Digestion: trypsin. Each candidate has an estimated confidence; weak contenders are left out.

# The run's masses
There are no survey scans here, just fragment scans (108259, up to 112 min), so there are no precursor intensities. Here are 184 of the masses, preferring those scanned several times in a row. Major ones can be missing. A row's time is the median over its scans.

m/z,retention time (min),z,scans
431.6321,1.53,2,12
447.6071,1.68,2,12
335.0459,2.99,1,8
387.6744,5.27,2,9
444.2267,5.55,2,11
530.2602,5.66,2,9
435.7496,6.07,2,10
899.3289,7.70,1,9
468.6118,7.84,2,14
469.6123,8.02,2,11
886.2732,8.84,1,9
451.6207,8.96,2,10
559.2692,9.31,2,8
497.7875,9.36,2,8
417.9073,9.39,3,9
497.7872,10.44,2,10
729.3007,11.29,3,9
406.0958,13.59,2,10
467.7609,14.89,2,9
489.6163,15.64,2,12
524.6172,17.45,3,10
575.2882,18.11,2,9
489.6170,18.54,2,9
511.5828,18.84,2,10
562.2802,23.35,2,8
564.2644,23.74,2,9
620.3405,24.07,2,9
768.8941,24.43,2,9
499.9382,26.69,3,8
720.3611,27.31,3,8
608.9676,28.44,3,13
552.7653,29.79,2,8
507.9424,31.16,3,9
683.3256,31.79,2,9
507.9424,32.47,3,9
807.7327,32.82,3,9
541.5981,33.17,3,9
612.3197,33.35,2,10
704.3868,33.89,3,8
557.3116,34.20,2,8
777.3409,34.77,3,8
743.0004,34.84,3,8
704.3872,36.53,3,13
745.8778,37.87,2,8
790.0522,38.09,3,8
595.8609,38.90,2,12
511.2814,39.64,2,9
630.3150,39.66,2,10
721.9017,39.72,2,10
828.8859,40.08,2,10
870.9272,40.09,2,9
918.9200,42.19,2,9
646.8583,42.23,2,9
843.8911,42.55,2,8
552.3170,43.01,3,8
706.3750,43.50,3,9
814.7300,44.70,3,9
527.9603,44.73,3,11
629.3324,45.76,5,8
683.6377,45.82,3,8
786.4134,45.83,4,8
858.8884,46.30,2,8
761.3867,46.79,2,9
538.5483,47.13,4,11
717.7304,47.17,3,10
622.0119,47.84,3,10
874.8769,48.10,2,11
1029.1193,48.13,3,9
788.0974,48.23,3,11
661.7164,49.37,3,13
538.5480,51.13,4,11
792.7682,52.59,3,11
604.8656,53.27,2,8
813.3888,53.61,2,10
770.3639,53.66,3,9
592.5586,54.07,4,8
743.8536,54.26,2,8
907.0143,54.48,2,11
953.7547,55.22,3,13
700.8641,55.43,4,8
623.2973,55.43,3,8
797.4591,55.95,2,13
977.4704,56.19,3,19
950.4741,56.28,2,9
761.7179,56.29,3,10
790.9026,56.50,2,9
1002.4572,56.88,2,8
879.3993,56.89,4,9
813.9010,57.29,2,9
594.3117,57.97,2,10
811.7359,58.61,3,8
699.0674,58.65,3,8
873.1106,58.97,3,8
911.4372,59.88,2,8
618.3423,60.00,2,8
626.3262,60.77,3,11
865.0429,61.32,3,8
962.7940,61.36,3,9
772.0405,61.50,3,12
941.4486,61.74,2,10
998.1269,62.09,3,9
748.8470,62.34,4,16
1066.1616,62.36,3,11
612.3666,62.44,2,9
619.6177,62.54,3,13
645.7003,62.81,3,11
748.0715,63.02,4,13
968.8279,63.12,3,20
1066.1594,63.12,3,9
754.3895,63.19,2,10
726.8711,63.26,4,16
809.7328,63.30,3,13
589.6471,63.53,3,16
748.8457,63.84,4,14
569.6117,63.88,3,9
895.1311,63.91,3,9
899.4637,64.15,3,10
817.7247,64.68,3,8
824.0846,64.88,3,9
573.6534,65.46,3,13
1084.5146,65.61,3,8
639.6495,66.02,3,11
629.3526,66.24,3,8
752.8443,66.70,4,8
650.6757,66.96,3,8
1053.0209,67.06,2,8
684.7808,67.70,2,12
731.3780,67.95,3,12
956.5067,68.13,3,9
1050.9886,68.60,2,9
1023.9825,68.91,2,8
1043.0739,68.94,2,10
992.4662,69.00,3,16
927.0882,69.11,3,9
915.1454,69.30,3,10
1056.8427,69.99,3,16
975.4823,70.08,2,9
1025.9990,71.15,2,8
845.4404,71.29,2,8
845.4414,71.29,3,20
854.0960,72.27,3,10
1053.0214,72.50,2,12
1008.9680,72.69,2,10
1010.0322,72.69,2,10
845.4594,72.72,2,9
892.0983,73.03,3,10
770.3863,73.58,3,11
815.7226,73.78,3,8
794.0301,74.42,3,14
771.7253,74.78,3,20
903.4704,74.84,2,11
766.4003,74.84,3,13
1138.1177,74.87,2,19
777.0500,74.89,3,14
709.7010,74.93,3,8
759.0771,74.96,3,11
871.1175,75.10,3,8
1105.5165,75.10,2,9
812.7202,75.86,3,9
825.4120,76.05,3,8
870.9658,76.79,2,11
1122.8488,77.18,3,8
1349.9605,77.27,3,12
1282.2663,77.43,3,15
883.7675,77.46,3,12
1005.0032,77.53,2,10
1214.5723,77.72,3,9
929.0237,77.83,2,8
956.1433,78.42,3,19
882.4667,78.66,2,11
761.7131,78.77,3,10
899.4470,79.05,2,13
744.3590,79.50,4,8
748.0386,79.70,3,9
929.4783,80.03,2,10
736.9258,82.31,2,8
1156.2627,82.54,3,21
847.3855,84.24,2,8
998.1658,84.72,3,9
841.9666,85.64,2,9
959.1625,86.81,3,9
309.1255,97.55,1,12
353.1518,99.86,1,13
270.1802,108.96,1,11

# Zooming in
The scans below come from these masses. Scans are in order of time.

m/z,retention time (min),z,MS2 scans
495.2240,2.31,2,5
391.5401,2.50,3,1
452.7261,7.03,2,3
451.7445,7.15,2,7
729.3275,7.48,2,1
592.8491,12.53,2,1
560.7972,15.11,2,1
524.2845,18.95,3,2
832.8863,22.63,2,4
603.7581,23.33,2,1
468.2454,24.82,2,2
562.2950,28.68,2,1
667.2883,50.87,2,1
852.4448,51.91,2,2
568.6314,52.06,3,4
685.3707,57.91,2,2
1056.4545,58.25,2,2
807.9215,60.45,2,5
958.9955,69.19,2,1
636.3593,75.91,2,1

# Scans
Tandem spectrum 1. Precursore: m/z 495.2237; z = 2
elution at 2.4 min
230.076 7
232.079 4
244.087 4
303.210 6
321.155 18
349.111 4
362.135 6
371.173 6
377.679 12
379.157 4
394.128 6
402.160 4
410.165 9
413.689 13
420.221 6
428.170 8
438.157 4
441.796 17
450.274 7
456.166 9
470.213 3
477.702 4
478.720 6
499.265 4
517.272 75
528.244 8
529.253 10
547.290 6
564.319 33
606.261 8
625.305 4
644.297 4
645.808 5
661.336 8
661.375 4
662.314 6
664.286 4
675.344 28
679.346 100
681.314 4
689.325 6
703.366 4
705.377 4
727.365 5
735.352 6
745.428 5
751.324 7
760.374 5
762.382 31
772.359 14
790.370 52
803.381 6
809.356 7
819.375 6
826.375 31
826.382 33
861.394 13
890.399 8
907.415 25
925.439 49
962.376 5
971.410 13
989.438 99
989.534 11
Assigned peaks: 303.210: y(2) +KR, 450.274: y(3) +F, 564.319: y(4) +N, 679.346: y(5) +D, 826.382: y(6) +M[+15.9949], 413.689: y(6)(2+), 547.290: y(4)-NH3, 661.336: y(5)-H2O, 662.314: y(5)-NH3, 762.382: y(6)-CH4SO, 809.356: y(6)-NH3, 989.438: p
Interpretation: YM[+15.9949]DNFKR
Reliability: almost certain, 99%
Also possible: nothing close

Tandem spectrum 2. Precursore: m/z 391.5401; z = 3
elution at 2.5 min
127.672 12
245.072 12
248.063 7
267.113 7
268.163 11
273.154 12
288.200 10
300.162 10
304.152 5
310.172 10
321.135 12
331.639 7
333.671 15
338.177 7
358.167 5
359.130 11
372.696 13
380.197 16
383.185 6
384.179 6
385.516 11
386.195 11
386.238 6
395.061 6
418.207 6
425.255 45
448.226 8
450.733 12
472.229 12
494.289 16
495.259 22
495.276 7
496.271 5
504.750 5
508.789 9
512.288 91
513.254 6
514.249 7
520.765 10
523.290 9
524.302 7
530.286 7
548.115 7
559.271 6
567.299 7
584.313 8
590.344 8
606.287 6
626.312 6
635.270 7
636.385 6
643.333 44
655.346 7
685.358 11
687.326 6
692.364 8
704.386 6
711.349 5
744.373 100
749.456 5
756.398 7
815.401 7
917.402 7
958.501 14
Assigned peaks: 288.200: y(2) +LR, 425.255: y(3) +H, 512.288: y(4) +S, 643.333: y(5) +M, 744.373: y(6) +T, 372.696: y(6)(2+), 450.733: y(8)(2+) +GV, 273.154: b(3) +KSG, 530.286: b(6) +GVT, 494.289: y(4)-H2O, 495.259: y(4)-NH3, 626.312: y(5)-NH3, 514.249: y(10)-NH3(2+), 513.254: b(6)-NH3, 338.177: SHL internal
Interpretation: KSGGVTMSHLR
Reliability: almost certain, 99%
Also possible: nothing close

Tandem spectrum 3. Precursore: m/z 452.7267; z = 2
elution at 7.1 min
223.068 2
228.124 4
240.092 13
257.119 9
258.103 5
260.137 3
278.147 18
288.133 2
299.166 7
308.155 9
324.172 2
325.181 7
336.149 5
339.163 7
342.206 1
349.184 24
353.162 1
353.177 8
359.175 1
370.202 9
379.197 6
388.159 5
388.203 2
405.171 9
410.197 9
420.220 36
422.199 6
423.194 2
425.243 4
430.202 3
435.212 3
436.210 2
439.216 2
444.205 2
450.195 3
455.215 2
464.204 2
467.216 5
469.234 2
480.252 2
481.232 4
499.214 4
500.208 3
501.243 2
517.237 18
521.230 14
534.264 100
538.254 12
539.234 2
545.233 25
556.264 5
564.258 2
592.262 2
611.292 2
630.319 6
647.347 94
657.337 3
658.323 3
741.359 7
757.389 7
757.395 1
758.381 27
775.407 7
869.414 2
Assigned peaks: 278.147: y(2) +MK, 349.184: y(3) +A, 420.220: y(4) +A, 534.264: y(5) +N, 647.347: y(6) +I, 324.172: y(6)(2+), 775.407: y(7) +Q, 388.203: y(7)(2+), 258.103: b(2) +EQ, 556.264: b(5) +INA, 260.137: y(2)-H2O, 517.237: y(5)-NH3, 630.319: y(6)-NH3, 758.381: y(7)-NH3, 240.092: b(2)-H2O, 353.177: b(3)-H2O, 467.216: b(4)-H2O, 538.254: b(5)-H2O, 539.234: b(5)-NH3, 444.205: p-NH3(2+), 257.119: NAA internal, 299.166: INA internal, 370.202: INAA internal, 388.159: NAAM internal
Interpretation: EQINAAMK
Reliability: almost certain, 99%
Also possible: nothing close

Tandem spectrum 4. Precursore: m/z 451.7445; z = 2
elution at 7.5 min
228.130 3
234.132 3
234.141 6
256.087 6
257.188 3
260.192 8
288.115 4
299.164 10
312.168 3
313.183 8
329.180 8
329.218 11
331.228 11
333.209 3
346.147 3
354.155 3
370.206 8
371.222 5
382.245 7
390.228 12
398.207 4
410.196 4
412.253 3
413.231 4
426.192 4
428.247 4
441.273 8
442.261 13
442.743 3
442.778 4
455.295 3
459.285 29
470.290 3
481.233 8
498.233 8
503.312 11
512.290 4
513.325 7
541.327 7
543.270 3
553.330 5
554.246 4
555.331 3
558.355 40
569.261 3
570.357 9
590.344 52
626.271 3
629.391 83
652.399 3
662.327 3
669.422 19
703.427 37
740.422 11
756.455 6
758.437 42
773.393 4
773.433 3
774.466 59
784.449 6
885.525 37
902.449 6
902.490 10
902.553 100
Assigned peaks: 260.192: y(2) +LK, 331.228: y(3) +A, 459.285: y(4) +Q, 558.355: y(5) +V, 629.391: y(6) +A, 758.437: y(7) +E, 441.273: y(4)-H2O, 442.261: y(4)-NH3, 541.327: y(5)-NH3, 740.422: y(7)-H2O, 256.087: b(3)-H2O, 426.192: b(5)-H2O, 554.246: b(6)-H2O, 626.271: b(7)-NH3, 442.743: p-H2O(2+), 288.115: SEA internal, 313.183: QAL internal, 370.206: AVQA internal, 412.253: VQAL internal
Interpretation: GSEAVQALK
Reliability: almost certain, 98%
Also possible: nothing close

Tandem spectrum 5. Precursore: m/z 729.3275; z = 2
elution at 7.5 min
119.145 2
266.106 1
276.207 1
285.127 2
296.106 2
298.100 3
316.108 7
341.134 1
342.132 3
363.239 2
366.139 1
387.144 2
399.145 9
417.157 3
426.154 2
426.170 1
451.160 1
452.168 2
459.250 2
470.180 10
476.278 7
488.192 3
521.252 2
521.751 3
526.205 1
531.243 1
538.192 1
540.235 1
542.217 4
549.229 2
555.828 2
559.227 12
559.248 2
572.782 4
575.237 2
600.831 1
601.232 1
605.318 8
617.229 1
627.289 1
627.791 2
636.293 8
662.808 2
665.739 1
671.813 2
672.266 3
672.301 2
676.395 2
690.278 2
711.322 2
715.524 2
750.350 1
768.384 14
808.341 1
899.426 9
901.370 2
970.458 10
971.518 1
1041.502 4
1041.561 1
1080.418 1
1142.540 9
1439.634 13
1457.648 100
Assigned peaks: 476.278: y(4), 605.318: y(5) +E, 768.384: y(6) +Y, 899.426: y(7) +M, 970.458: y(8) +A, 1041.502: y(9) +A, 521.252: y(9)(2+), 1142.540: y(10) +T, 636.293: y(11)(2+) +E, 671.813: y(12)(2+) +A, 316.108: b(3) +DAE, 417.157: b(4) +T, 488.192: b(5) +A, 559.227: b(6) +A, 690.278: b(7) +M, 459.250: y(4)-NH3, 627.289: y(11)-H2O(2+), 627.791: y(11)-NH3(2+), 662.808: y(12)-H2O(2+), 298.100: b(3)-H2O, 399.145: b(4)-H2O, 470.180: b(5)-H2O, 672.266: b(7)-H2O, 1457.648: p, 538.192: MYEN internal
Interpretation: DAETAAMYENSKK
Reliability: almost certain, 99%
Also possible: nothing close

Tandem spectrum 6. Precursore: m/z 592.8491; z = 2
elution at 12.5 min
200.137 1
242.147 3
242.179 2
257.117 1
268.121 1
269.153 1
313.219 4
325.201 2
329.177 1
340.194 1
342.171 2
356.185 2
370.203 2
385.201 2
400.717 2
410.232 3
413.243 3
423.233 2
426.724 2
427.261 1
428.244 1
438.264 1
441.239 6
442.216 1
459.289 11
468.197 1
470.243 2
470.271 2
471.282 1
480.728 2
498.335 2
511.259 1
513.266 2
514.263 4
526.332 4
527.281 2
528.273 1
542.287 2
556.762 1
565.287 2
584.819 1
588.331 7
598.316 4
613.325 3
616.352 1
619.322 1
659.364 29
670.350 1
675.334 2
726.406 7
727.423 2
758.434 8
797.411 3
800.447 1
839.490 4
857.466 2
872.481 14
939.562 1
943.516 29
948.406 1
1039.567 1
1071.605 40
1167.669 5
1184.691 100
Assigned peaks: 459.289: y(4), 588.331: y(5) +E, 659.364: y(6) +A, 758.434: y(7) +V, 872.481: y(8) +N, 943.516: y(9) +A, 1071.605: y(10) +K, 242.179: b(2) +IK, 313.219: b(3) +A, 427.261: b(4) +N, 526.332: b(5) +V, 726.406: b(7) +AE, 839.490: b(8) +L, 200.137: y(2)-H2O, 329.177: y(3)-NH3, 410.232: b(4)-NH3, 498.335: a(5), 1184.691: p, 242.147: LQ internal
Interpretation: IKANVAELQAK
Reliability: almost certain, 99%
Also possible: nothing close

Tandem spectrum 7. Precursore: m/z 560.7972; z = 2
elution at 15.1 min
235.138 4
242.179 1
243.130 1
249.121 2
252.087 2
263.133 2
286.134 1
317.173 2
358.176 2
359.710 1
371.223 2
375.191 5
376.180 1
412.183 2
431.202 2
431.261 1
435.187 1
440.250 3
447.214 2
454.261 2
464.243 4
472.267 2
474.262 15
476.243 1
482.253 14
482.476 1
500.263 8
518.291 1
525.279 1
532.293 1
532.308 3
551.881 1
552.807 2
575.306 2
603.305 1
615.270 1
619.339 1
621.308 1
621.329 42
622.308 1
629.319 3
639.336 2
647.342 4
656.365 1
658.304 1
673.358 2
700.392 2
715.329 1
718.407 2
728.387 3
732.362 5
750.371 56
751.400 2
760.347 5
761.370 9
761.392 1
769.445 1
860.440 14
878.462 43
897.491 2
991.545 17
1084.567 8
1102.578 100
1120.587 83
Assigned peaks: 375.191: y(3) +AER, 474.262: y(4) +V, 621.329: y(5) +F, 750.371: y(6) +E, 878.462: y(7) +K, 991.545: y(8) +L, 243.130: b(2) +EL, 371.223: b(3) +K, 500.263: b(4) +E, 647.342: b(5) +F, 358.176: y(3)-NH3, 732.362: y(6)-H2O, 860.440: y(7)-H2O, 482.253: b(4)-H2O, 629.319: b(5)-H2O, 728.387: b(6)-H2O, 472.267: a(4), 619.339: a(5), 1120.587: p, 376.180: EFV internal, 518.291: LKEF internal
Interpretation: ELKEFVAER
Reliability: almost certain, 99%
Also possible: nothing close

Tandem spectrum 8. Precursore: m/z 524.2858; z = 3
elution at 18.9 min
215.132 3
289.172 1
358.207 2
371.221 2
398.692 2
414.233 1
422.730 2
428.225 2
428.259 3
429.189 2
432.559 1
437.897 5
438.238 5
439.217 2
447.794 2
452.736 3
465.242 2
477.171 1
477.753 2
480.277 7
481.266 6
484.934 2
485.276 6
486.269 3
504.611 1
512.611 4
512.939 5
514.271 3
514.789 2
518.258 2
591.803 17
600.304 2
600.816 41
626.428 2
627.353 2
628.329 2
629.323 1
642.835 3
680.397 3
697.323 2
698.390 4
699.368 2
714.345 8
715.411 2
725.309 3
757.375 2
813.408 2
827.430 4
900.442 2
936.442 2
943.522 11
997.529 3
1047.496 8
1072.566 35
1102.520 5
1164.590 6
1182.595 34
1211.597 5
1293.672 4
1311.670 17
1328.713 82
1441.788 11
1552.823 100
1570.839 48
Assigned peaks: 715.411: y(6), 358.207: y(6)(2+), 422.730: y(7)(2+) +E, 943.522: y(8) +V, 1072.566: y(9) +E, 600.816: y(10)(2+) +Q, 1328.713: y(11) +K, 1441.788: y(12) +I, 371.221: b(3) +EIK, 628.329: b(5) +QE, 514.271: y(4)-NH3, 627.353: y(5)-NH3, 698.390: y(6)-NH3, 827.430: y(7)-NH3, 1182.595: y(10)-H2O, 591.803: y(10)-H2O(2+), 1311.670: y(11)-NH3, 481.266: b(4)-H2O, 1570.839: p
Interpretation: EIKQEVEALRAER
Reliability: almost certain, 99%
Also possible: nothing close

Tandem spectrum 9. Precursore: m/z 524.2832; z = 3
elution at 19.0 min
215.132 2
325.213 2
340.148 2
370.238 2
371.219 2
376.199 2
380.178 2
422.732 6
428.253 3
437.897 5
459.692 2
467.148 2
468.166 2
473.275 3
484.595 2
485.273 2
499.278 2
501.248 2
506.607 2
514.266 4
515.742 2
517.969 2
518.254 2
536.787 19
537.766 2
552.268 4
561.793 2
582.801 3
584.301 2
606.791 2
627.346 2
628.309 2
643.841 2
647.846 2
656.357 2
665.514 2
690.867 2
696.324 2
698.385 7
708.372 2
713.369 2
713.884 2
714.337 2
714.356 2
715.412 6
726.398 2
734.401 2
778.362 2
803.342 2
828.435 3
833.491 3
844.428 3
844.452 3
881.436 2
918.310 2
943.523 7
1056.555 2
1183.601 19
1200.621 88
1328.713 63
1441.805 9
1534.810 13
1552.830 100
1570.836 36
Same precursor as scan 8 and at about the same time. Shared peaks include scan 8's y(6), y(7)(2+), y(8), y(11) and y(12).
Assigned peaks: 715.412: y(6), 844.452: y(7) +E, 422.732: y(7)(2+), 943.523: y(8) +V, 536.787: y(9)(2+) +E, 1200.621: y(10) +Q, 1328.713: y(11) +K, 1441.805: y(12) +I, 499.278: b(4), 514.266: y(4)-NH3, 627.346: y(5)-NH3, 698.385: y(6)-NH3, 1183.601: y(10)-NH3, 656.357: y(11)-NH3(2+), 1570.836: p
Interpretation: EIKQEVEALRAER
Reliability: almost certain, 99%
Also possible: nothing close

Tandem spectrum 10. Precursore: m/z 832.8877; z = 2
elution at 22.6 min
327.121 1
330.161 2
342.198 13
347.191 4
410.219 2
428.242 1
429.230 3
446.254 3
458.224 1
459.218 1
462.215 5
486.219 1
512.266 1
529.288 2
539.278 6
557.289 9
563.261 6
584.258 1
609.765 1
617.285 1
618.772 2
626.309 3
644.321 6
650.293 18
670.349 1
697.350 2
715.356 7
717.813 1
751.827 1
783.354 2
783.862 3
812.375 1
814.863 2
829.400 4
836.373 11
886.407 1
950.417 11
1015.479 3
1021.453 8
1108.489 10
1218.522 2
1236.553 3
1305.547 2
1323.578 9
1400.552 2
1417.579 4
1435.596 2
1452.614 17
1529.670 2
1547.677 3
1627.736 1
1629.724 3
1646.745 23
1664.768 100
Assigned peaks: 347.191: y(3) +EAK, 462.215: y(4) +D, 563.261: y(5) +T, 650.293: y(6) +S, 836.373: y(7) +W, 950.417: y(8) +N, 1021.453: y(9) +A, 1108.489: y(10) +S, 1236.553: y(11) +Q, 618.772: y(11)(2+), 1323.578: y(12) +S, 1452.614: y(13) +E, 783.354: y(14)(2+) +L, 342.198: b(3) +VLE, 429.230: b(4) +S, 557.289: b(5) +Q, 644.321: b(6) +S, 715.356: b(7) +A, 829.400: b(8) +N, 1015.479: b(9) +W, 330.161: y(3)-NH3, 1218.522: y(11)-H2O, 609.765: y(11)-H2O(2+), 1305.547: y(12)-H2O, 1435.596: y(13)-NH3, 717.813: y(13)-H2O(2+), 1547.677: y(14)-H2O, 539.278: b(5)-H2O, 626.309: b(6)-H2O, 697.350: b(7)-H2O, 812.375: b(8)-NH3, 1664.768: p, 458.224: LESQ internal, 783.862: y(14)(2+) iso1
Interpretation: VLESQSANWSTDEAK
Reliability: almost certain, 99%
Also possible: nothing close

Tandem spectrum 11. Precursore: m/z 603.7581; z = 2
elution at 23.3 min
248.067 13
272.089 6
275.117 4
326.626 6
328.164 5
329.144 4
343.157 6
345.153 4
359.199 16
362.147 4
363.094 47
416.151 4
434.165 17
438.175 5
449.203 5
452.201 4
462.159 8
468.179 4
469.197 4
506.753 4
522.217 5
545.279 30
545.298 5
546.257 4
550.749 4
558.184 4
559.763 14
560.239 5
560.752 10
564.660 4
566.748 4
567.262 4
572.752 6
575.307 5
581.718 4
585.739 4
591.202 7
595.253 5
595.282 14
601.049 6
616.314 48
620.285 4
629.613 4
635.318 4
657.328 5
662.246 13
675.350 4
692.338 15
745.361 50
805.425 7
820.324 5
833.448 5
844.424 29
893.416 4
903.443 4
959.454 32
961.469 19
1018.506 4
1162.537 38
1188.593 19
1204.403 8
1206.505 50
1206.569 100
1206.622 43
Assigned peaks: 359.199: y(3) +SPR, 545.279: y(4) +W, 616.314: y(5) +A, 745.361: y(6) +E, 844.424: y(7) +V, 959.454: y(8) +D, 560.239: y(9)(2+) +C[+57.0215], 248.067: b(2) +SC[+57.0215], 363.094: b(3) +D, 462.159: b(4) +V, 591.202: b(5) +E, 662.246: b(6) +A, 434.165: a(4), 595.253: p-NH3(2+), 1206.505: p, 345.153: AWS internal
Interpretation: SC[+57.0215]DVEAWSPR
Reliability: almost certain, 99%
Also possible: nothing close

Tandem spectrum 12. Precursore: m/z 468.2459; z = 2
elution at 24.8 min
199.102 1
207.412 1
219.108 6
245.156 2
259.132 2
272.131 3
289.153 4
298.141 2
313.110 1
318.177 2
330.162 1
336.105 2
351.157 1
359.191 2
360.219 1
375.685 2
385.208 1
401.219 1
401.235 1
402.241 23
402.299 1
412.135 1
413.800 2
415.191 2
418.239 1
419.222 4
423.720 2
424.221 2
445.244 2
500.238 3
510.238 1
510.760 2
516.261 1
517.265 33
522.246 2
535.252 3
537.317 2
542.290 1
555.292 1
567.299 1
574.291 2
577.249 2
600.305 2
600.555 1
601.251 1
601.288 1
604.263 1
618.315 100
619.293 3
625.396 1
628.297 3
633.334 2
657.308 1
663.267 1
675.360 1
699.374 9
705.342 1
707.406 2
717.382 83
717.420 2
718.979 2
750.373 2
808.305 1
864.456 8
Assigned peaks: 289.153: y(3) +GGR, 402.241: y(4) +I, 517.265: y(5) +D, 259.132: y(5)(2+), 618.315: y(6) +T, 717.382: y(7) +V, 359.191: y(7)(2+), 864.456: y(8) +F, 219.108: b(2) +AF, 318.177: b(3) +V, 419.222: b(4) +T, 272.131: y(3)-NH3, 385.208: y(4)-NH3, 500.238: y(5)-NH3, 600.305: y(6)-H2O, 601.288: y(6)-NH3, 699.374: y(7)-H2O, 423.720: y(8)-H2O(2+), 424.221: y(8)-NH3(2+), 401.219: b(4)-H2O, 330.162: TDI internal
Interpretation: AFVTDIGGR
Reliability: almost certain, 99%
Also possible: nothing close

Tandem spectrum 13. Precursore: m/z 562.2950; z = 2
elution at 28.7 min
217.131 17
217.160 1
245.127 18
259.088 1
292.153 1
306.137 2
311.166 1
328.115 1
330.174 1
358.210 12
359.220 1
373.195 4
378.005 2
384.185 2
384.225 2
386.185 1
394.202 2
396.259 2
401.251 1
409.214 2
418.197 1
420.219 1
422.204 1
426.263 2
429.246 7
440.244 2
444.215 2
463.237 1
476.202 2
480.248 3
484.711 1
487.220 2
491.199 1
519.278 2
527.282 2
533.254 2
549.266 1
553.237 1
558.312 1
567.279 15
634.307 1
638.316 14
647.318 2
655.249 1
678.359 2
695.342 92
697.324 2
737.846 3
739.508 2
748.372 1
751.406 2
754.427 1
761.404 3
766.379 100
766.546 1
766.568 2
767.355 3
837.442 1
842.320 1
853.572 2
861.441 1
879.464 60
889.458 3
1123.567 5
Assigned peaks: 409.214: y(3) +YAR, 480.248: y(4) +A, 567.279: y(5) +S, 638.316: y(6) +A, 695.342: y(7) +G, 766.379: y(8) +A, 879.464: y(9) +I, 245.127: b(2) +MI, 358.210: b(3) +I, 429.246: b(4) +A, 549.266: y(5)-H2O, 748.372: y(8)-H2O, 861.441: y(9)-H2O, 217.131: a(2), 401.251: a(4)
Interpretation: MIIAGASAYAR
Reliability: almost certain, 99%
Also possible: nothing close

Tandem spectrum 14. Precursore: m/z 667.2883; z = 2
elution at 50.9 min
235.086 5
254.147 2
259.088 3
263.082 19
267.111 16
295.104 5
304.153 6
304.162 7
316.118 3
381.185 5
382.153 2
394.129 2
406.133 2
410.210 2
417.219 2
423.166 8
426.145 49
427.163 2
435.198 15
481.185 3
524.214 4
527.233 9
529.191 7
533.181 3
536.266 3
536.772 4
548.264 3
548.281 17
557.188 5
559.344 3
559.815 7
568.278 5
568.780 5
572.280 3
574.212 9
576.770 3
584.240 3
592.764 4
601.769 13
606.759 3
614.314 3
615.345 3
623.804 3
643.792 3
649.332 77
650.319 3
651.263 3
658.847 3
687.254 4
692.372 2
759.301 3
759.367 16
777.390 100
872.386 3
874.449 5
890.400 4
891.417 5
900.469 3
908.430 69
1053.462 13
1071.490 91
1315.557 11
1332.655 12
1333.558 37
Assigned peaks: 304.162: y(2) +ER, 435.198: y(3) +M, 548.281: y(4) +L, 649.332: y(5) +T, 777.390: y(6) +Q, 908.430: y(7) +M, 1071.490: y(8) +Y, 601.769: y(9)(2+) +M, 263.082: b(2) +MM, 426.145: b(3) +Y, 557.188: b(4) +M, 759.367: y(6)-H2O, 891.417: y(7)-NH3, 1053.462: y(8)-H2O, 527.233: y(8)-H2O(2+), 592.764: y(9)-H2O(2+), 529.191: a(4), 423.166: YMQ internal, 524.214: YMQT internal
Interpretation: MMYMQTLMER
Reliability: almost certain, 99%
Also possible: nothing close

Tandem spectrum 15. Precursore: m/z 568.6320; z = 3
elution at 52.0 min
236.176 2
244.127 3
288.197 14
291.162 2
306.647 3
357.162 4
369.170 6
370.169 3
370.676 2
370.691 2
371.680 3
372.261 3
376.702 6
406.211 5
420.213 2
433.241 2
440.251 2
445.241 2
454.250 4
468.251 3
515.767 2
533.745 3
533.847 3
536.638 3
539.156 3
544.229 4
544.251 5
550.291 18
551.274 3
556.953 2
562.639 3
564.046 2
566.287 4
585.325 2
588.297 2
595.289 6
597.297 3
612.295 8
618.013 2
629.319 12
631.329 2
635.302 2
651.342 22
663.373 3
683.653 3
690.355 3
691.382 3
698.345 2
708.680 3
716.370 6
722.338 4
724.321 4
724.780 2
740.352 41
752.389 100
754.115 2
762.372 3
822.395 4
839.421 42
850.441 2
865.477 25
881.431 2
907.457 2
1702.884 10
Assigned peaks: 288.197: y(2) +IR, 550.291: y(4) +FD, 651.342: y(5) +T, 752.389: y(6) +T, 376.702: y(6)(2+), 865.477: y(7) +I, 433.241: y(7)(2+), 244.127: b(2) +KD, 440.251: b(4) +PV, 612.295: b(6) +GD, 306.647: b(6)(2+), 740.352: b(7) +Q, 370.676: b(7)(2+), 839.421: b(8) +V, 420.213: b(8)(2+), 722.338: b(7)-H2O, 822.395: b(8)-NH3, 468.251: b(9)-NH3(2+), 562.639: p-H2O(3+)
Interpretation: KDPVGDQVITTFDIR
Reliability: almost certain, 99%
Also possible: nothing close

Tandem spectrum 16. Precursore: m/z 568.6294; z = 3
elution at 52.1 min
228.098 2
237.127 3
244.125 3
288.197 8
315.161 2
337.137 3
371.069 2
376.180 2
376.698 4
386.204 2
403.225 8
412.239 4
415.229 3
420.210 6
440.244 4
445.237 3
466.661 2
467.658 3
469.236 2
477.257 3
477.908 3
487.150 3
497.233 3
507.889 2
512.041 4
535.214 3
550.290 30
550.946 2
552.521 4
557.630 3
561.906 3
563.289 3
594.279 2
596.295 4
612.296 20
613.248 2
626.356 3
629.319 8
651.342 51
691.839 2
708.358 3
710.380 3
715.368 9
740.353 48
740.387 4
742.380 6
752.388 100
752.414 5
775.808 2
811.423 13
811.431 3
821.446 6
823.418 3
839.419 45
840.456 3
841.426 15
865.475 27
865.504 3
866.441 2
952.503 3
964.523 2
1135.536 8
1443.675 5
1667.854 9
Same precursor as scan 15 and at about the same time. Recurring here: that scan's b(8), b(8)(2+), y(2), y(4), y(5), y(6), y(6)(2+) and y(7).
Assigned peaks: 288.197: y(2) +IR, 403.225: y(3) +D, 550.290: y(4) +F, 651.342: y(5) +T, 752.388: y(6) +T, 376.698: y(6)(2+), 865.475: y(7) +I, 964.523: y(8) +V, 244.125: b(2) +KD, 440.244: b(4) +PV, 612.296: b(6) +GD, 740.353: b(7) +Q, 839.419: b(8) +V, 420.210: b(8)(2+), 952.503: b(9) +I, 386.204: y(3)-NH3, 594.279: b(6)-H2O, 811.423: a(8), 497.233: PVGDQ internal, 596.295: PVGDQV internal
Interpretation: KDPVGDQVITTFDIR
Reliability: almost certain, 99%
Also possible: nothing close

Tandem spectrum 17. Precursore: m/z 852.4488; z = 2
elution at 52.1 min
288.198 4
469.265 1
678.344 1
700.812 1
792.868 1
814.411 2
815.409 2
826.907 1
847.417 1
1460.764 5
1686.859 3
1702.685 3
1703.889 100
Assigned peaks: 288.198: y(2) +IR, 1460.764: y(13), 1703.889: p
Interpretation: KDPVGDQVITTFDIR
Reliability: about even, 60%
Also possible: anything else (about even, 40%)

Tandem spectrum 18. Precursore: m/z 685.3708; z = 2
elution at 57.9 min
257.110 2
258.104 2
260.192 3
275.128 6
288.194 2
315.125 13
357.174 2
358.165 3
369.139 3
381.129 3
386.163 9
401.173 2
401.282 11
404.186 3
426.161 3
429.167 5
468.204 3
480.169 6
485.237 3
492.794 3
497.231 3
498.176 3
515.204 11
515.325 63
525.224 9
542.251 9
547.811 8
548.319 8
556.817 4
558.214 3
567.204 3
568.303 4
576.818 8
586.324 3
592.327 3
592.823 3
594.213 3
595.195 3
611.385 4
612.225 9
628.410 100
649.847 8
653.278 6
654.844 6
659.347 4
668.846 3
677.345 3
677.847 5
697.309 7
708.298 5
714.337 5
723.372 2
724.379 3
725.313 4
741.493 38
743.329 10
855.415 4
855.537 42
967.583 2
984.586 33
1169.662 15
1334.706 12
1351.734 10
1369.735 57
Assigned peaks: 401.282: y(3) +LLR, 515.325: y(4) +N, 855.537: y(7) +QIV, 984.586: y(8) +E, 492.794: y(8)(2+), 556.817: y(9)(2+) +Q, 1169.662: y(10) +G, 258.104: b(3) +EAG, 386.163: b(4) +Q, 515.204: b(5) +E, 855.415: b(8) +QIV, 547.811: y(9)-H2O(2+), 548.319: y(9)-NH3(2+), 576.818: y(10)-NH3(2+), 369.139: b(4)-NH3, 498.176: b(5)-NH3, 1369.735: p, 315.125: GQE internal
Interpretation: EAGQEQIVNLLR
Reliability: about even, 50%
Also possible: EAGQEQVINLLR (about even, 45%)
These differ by one swap of neighbours.

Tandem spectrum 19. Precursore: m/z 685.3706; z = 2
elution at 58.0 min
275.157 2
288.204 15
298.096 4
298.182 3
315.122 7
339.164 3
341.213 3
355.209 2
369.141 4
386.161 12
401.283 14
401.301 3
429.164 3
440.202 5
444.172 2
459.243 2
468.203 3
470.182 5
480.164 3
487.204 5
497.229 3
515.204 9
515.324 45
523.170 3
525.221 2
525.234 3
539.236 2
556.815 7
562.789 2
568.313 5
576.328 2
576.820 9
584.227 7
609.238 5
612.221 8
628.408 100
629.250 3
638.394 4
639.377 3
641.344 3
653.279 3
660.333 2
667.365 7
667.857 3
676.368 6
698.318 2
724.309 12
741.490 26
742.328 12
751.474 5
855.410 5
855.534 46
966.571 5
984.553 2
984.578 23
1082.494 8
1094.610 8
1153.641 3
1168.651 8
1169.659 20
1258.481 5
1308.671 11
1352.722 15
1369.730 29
Assigned peaks: 288.204: y(2) +LR, 401.283: y(3) +L, 515.324: y(4) +N, 628.408: y(5) +I, 855.534: y(7) +QV, 984.578: y(8) +E, 556.815: y(9)(2+) +Q, 1169.659: y(10) +G, 386.161: b(4), 515.204: b(5) +E, 742.328: b(7) +QV, 855.410: b(8) +I, 966.571: y(8)-H2O, 1094.610: y(9)-H2O, 576.328: y(10)-H2O(2+), 576.820: y(10)-NH3(2+), 369.141: b(4)-NH3, 724.309: b(7)-H2O, 676.368: p-H2O(2+), 1369.730: p, 341.213: QVI internal
Interpretation: EAGQEQVINLLR
Reliability: more likely than not, 70%
Also possible: EAGQEQIVNLLR (less likely, 5%); anything else (less likely, 25%)
These differ by one swap of neighbours.

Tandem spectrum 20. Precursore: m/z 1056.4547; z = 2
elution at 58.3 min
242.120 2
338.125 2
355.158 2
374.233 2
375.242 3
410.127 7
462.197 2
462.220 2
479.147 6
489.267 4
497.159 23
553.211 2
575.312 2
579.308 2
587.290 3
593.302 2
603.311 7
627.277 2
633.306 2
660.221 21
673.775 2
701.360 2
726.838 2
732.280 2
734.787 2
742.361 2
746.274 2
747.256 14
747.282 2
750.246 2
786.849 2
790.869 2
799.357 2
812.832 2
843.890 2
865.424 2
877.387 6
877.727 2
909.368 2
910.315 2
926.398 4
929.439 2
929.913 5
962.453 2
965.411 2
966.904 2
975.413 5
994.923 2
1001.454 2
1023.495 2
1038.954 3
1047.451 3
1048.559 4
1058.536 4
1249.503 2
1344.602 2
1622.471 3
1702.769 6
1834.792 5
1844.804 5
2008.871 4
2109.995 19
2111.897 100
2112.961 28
Assigned peaks: 410.127: y(4), 497.159: y(5) +S, 660.221: y(6) +Y, 747.256: y(7) +S, 910.315: y(8) +Y, 489.267: b(4), 603.311: b(5) +N, 726.838: b(12)(2+), 1702.769: b(14) +YS, 975.413: b(16)(2+) +C[+57.0215]S, 479.147: y(5)-H2O, 799.357: b(13)-H2O(2+), 1844.804: b(15)-H2O, 966.904: b(16)-NH3(2+), 994.923: b(17)-H2O(2+), 575.312: a(5), 1047.451: p-H2O(2+), 2111.897: p
Interpretation: FLLDNPYTHTYSYSC[+57.0215]SGS
Reliability: almost certain, 99%
Also possible: nothing close

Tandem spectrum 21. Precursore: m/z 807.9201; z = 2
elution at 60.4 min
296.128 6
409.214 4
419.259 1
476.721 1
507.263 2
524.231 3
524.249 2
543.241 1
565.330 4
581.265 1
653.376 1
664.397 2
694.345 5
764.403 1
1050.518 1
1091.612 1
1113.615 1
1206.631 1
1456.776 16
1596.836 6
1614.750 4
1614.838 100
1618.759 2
Assigned peaks: 565.330: y(5), 664.397: y(6) +V, 1091.612: y(10), 1206.631: y(11) +D, 1456.776: y(13) +HL, 764.403: y(14)(2+) +A, 409.214: b(4), 524.249: b(5) +D, 581.265: b(6) +G, 694.345: b(7) +L, 1050.518: b(10) +QEV, 1614.838: p
Interpretation: SAHLDGLQEVFGLTK
Reliability: almost certain, 99%
Also possible: nothing close

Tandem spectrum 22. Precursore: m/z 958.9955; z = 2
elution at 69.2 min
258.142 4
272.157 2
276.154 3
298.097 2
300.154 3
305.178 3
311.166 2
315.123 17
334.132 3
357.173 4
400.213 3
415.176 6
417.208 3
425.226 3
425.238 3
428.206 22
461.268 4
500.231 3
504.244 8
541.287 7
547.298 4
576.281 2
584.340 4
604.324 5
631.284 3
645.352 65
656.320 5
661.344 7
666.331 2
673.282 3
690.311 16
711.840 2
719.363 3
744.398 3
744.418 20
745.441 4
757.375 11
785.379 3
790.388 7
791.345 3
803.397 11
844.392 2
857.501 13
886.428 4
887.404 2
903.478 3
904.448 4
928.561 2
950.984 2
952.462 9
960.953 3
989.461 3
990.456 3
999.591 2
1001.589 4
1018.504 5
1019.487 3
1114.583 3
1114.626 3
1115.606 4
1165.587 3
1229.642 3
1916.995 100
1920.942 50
Assigned peaks: 305.178: y(3) +ASK, 461.268: y(5) +VG, 645.352: y(7) +PS, 744.418: y(8) +V, 857.501: y(9) +I, 928.561: y(10) +A, 999.591: y(11) +A, 1114.626: y(12) +D, 415.176: b(4), 690.311: b(6) +FQ, 803.397: b(7) +L, 989.461: b(9) +DA, 673.282: b(6)-NH3, 785.379: b(7)-H2O, 258.142: a(3), 1916.995: p, 300.154: LDA internal, 504.244: FQLD internal, 990.456: b(9) iso1
Interpretation: LDGEFQLDAAIVPSVGASK
Reliability: highly likely, 85%
Also possible: IDGEFQLDAAIVPSVGASK (less likely, 15%)
The sequence fits with Ile and with Leu.

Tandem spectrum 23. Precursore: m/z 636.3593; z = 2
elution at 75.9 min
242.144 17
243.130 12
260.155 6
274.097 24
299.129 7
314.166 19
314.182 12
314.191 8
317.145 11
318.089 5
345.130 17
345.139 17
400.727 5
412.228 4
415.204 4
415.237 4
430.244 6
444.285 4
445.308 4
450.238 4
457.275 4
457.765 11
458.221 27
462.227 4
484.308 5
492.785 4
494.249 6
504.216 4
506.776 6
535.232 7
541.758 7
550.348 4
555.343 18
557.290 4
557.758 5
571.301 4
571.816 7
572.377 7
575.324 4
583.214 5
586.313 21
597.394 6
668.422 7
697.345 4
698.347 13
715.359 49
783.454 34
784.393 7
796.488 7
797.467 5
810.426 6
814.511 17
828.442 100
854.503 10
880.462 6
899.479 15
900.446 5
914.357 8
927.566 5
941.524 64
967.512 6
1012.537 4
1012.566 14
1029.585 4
Assigned peaks: 444.285: y(4), 814.511: y(7) +KEI, 345.139: b(4), 458.221: b(5) +L, 586.313: b(6) +K, 715.359: b(7) +E, 828.442: b(8) +I, 941.524: b(9) +I, 1012.566: b(10) +A, 243.130: y(2)-NH3, 314.166: y(3)-NH3, 796.488: y(7)-H2O, 797.467: y(7)-NH3, 697.345: b(7)-H2O, 810.426: b(8)-H2O, 317.145: a(4), 484.308: LKEI internal
Interpretation: SADALKEIIAQI
Reliability: almost certain, 99%
Also possible: nothing close

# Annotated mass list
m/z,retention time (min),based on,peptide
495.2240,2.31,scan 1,YM[+15.9949]DNFKR
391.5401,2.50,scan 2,KSGGVTMSHLR
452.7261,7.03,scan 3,EQINAAMK
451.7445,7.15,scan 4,GSEAVQALK
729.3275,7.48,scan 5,DAETAAMYENSKK
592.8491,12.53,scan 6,IKANVAELQAK
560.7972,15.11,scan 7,ELKEFVAER
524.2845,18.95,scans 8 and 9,EIKQEVEALRAER
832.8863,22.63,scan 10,VLESQSANWSTDEAK
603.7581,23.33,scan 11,SC[+57.0215]DVEAWSPR
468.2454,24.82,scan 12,AFVTDIGGR
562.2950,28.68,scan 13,MIIAGASAYAR
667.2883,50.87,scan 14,MMYMQTLMER
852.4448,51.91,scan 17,KDPVGDQVITTFDIR (uncertain)
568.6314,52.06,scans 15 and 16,KDPVGDQVITTFDIR
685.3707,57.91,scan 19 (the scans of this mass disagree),EAGQEQVINLLR (uncertain)
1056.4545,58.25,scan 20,FLLDNPYTHTYSYSC[+57.0215]SGS
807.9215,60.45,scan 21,SAHLDGLQEVFGLTK
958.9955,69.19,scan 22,LDGEFQLDAAIVPSVGASK
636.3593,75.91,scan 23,SADALKEIIAQI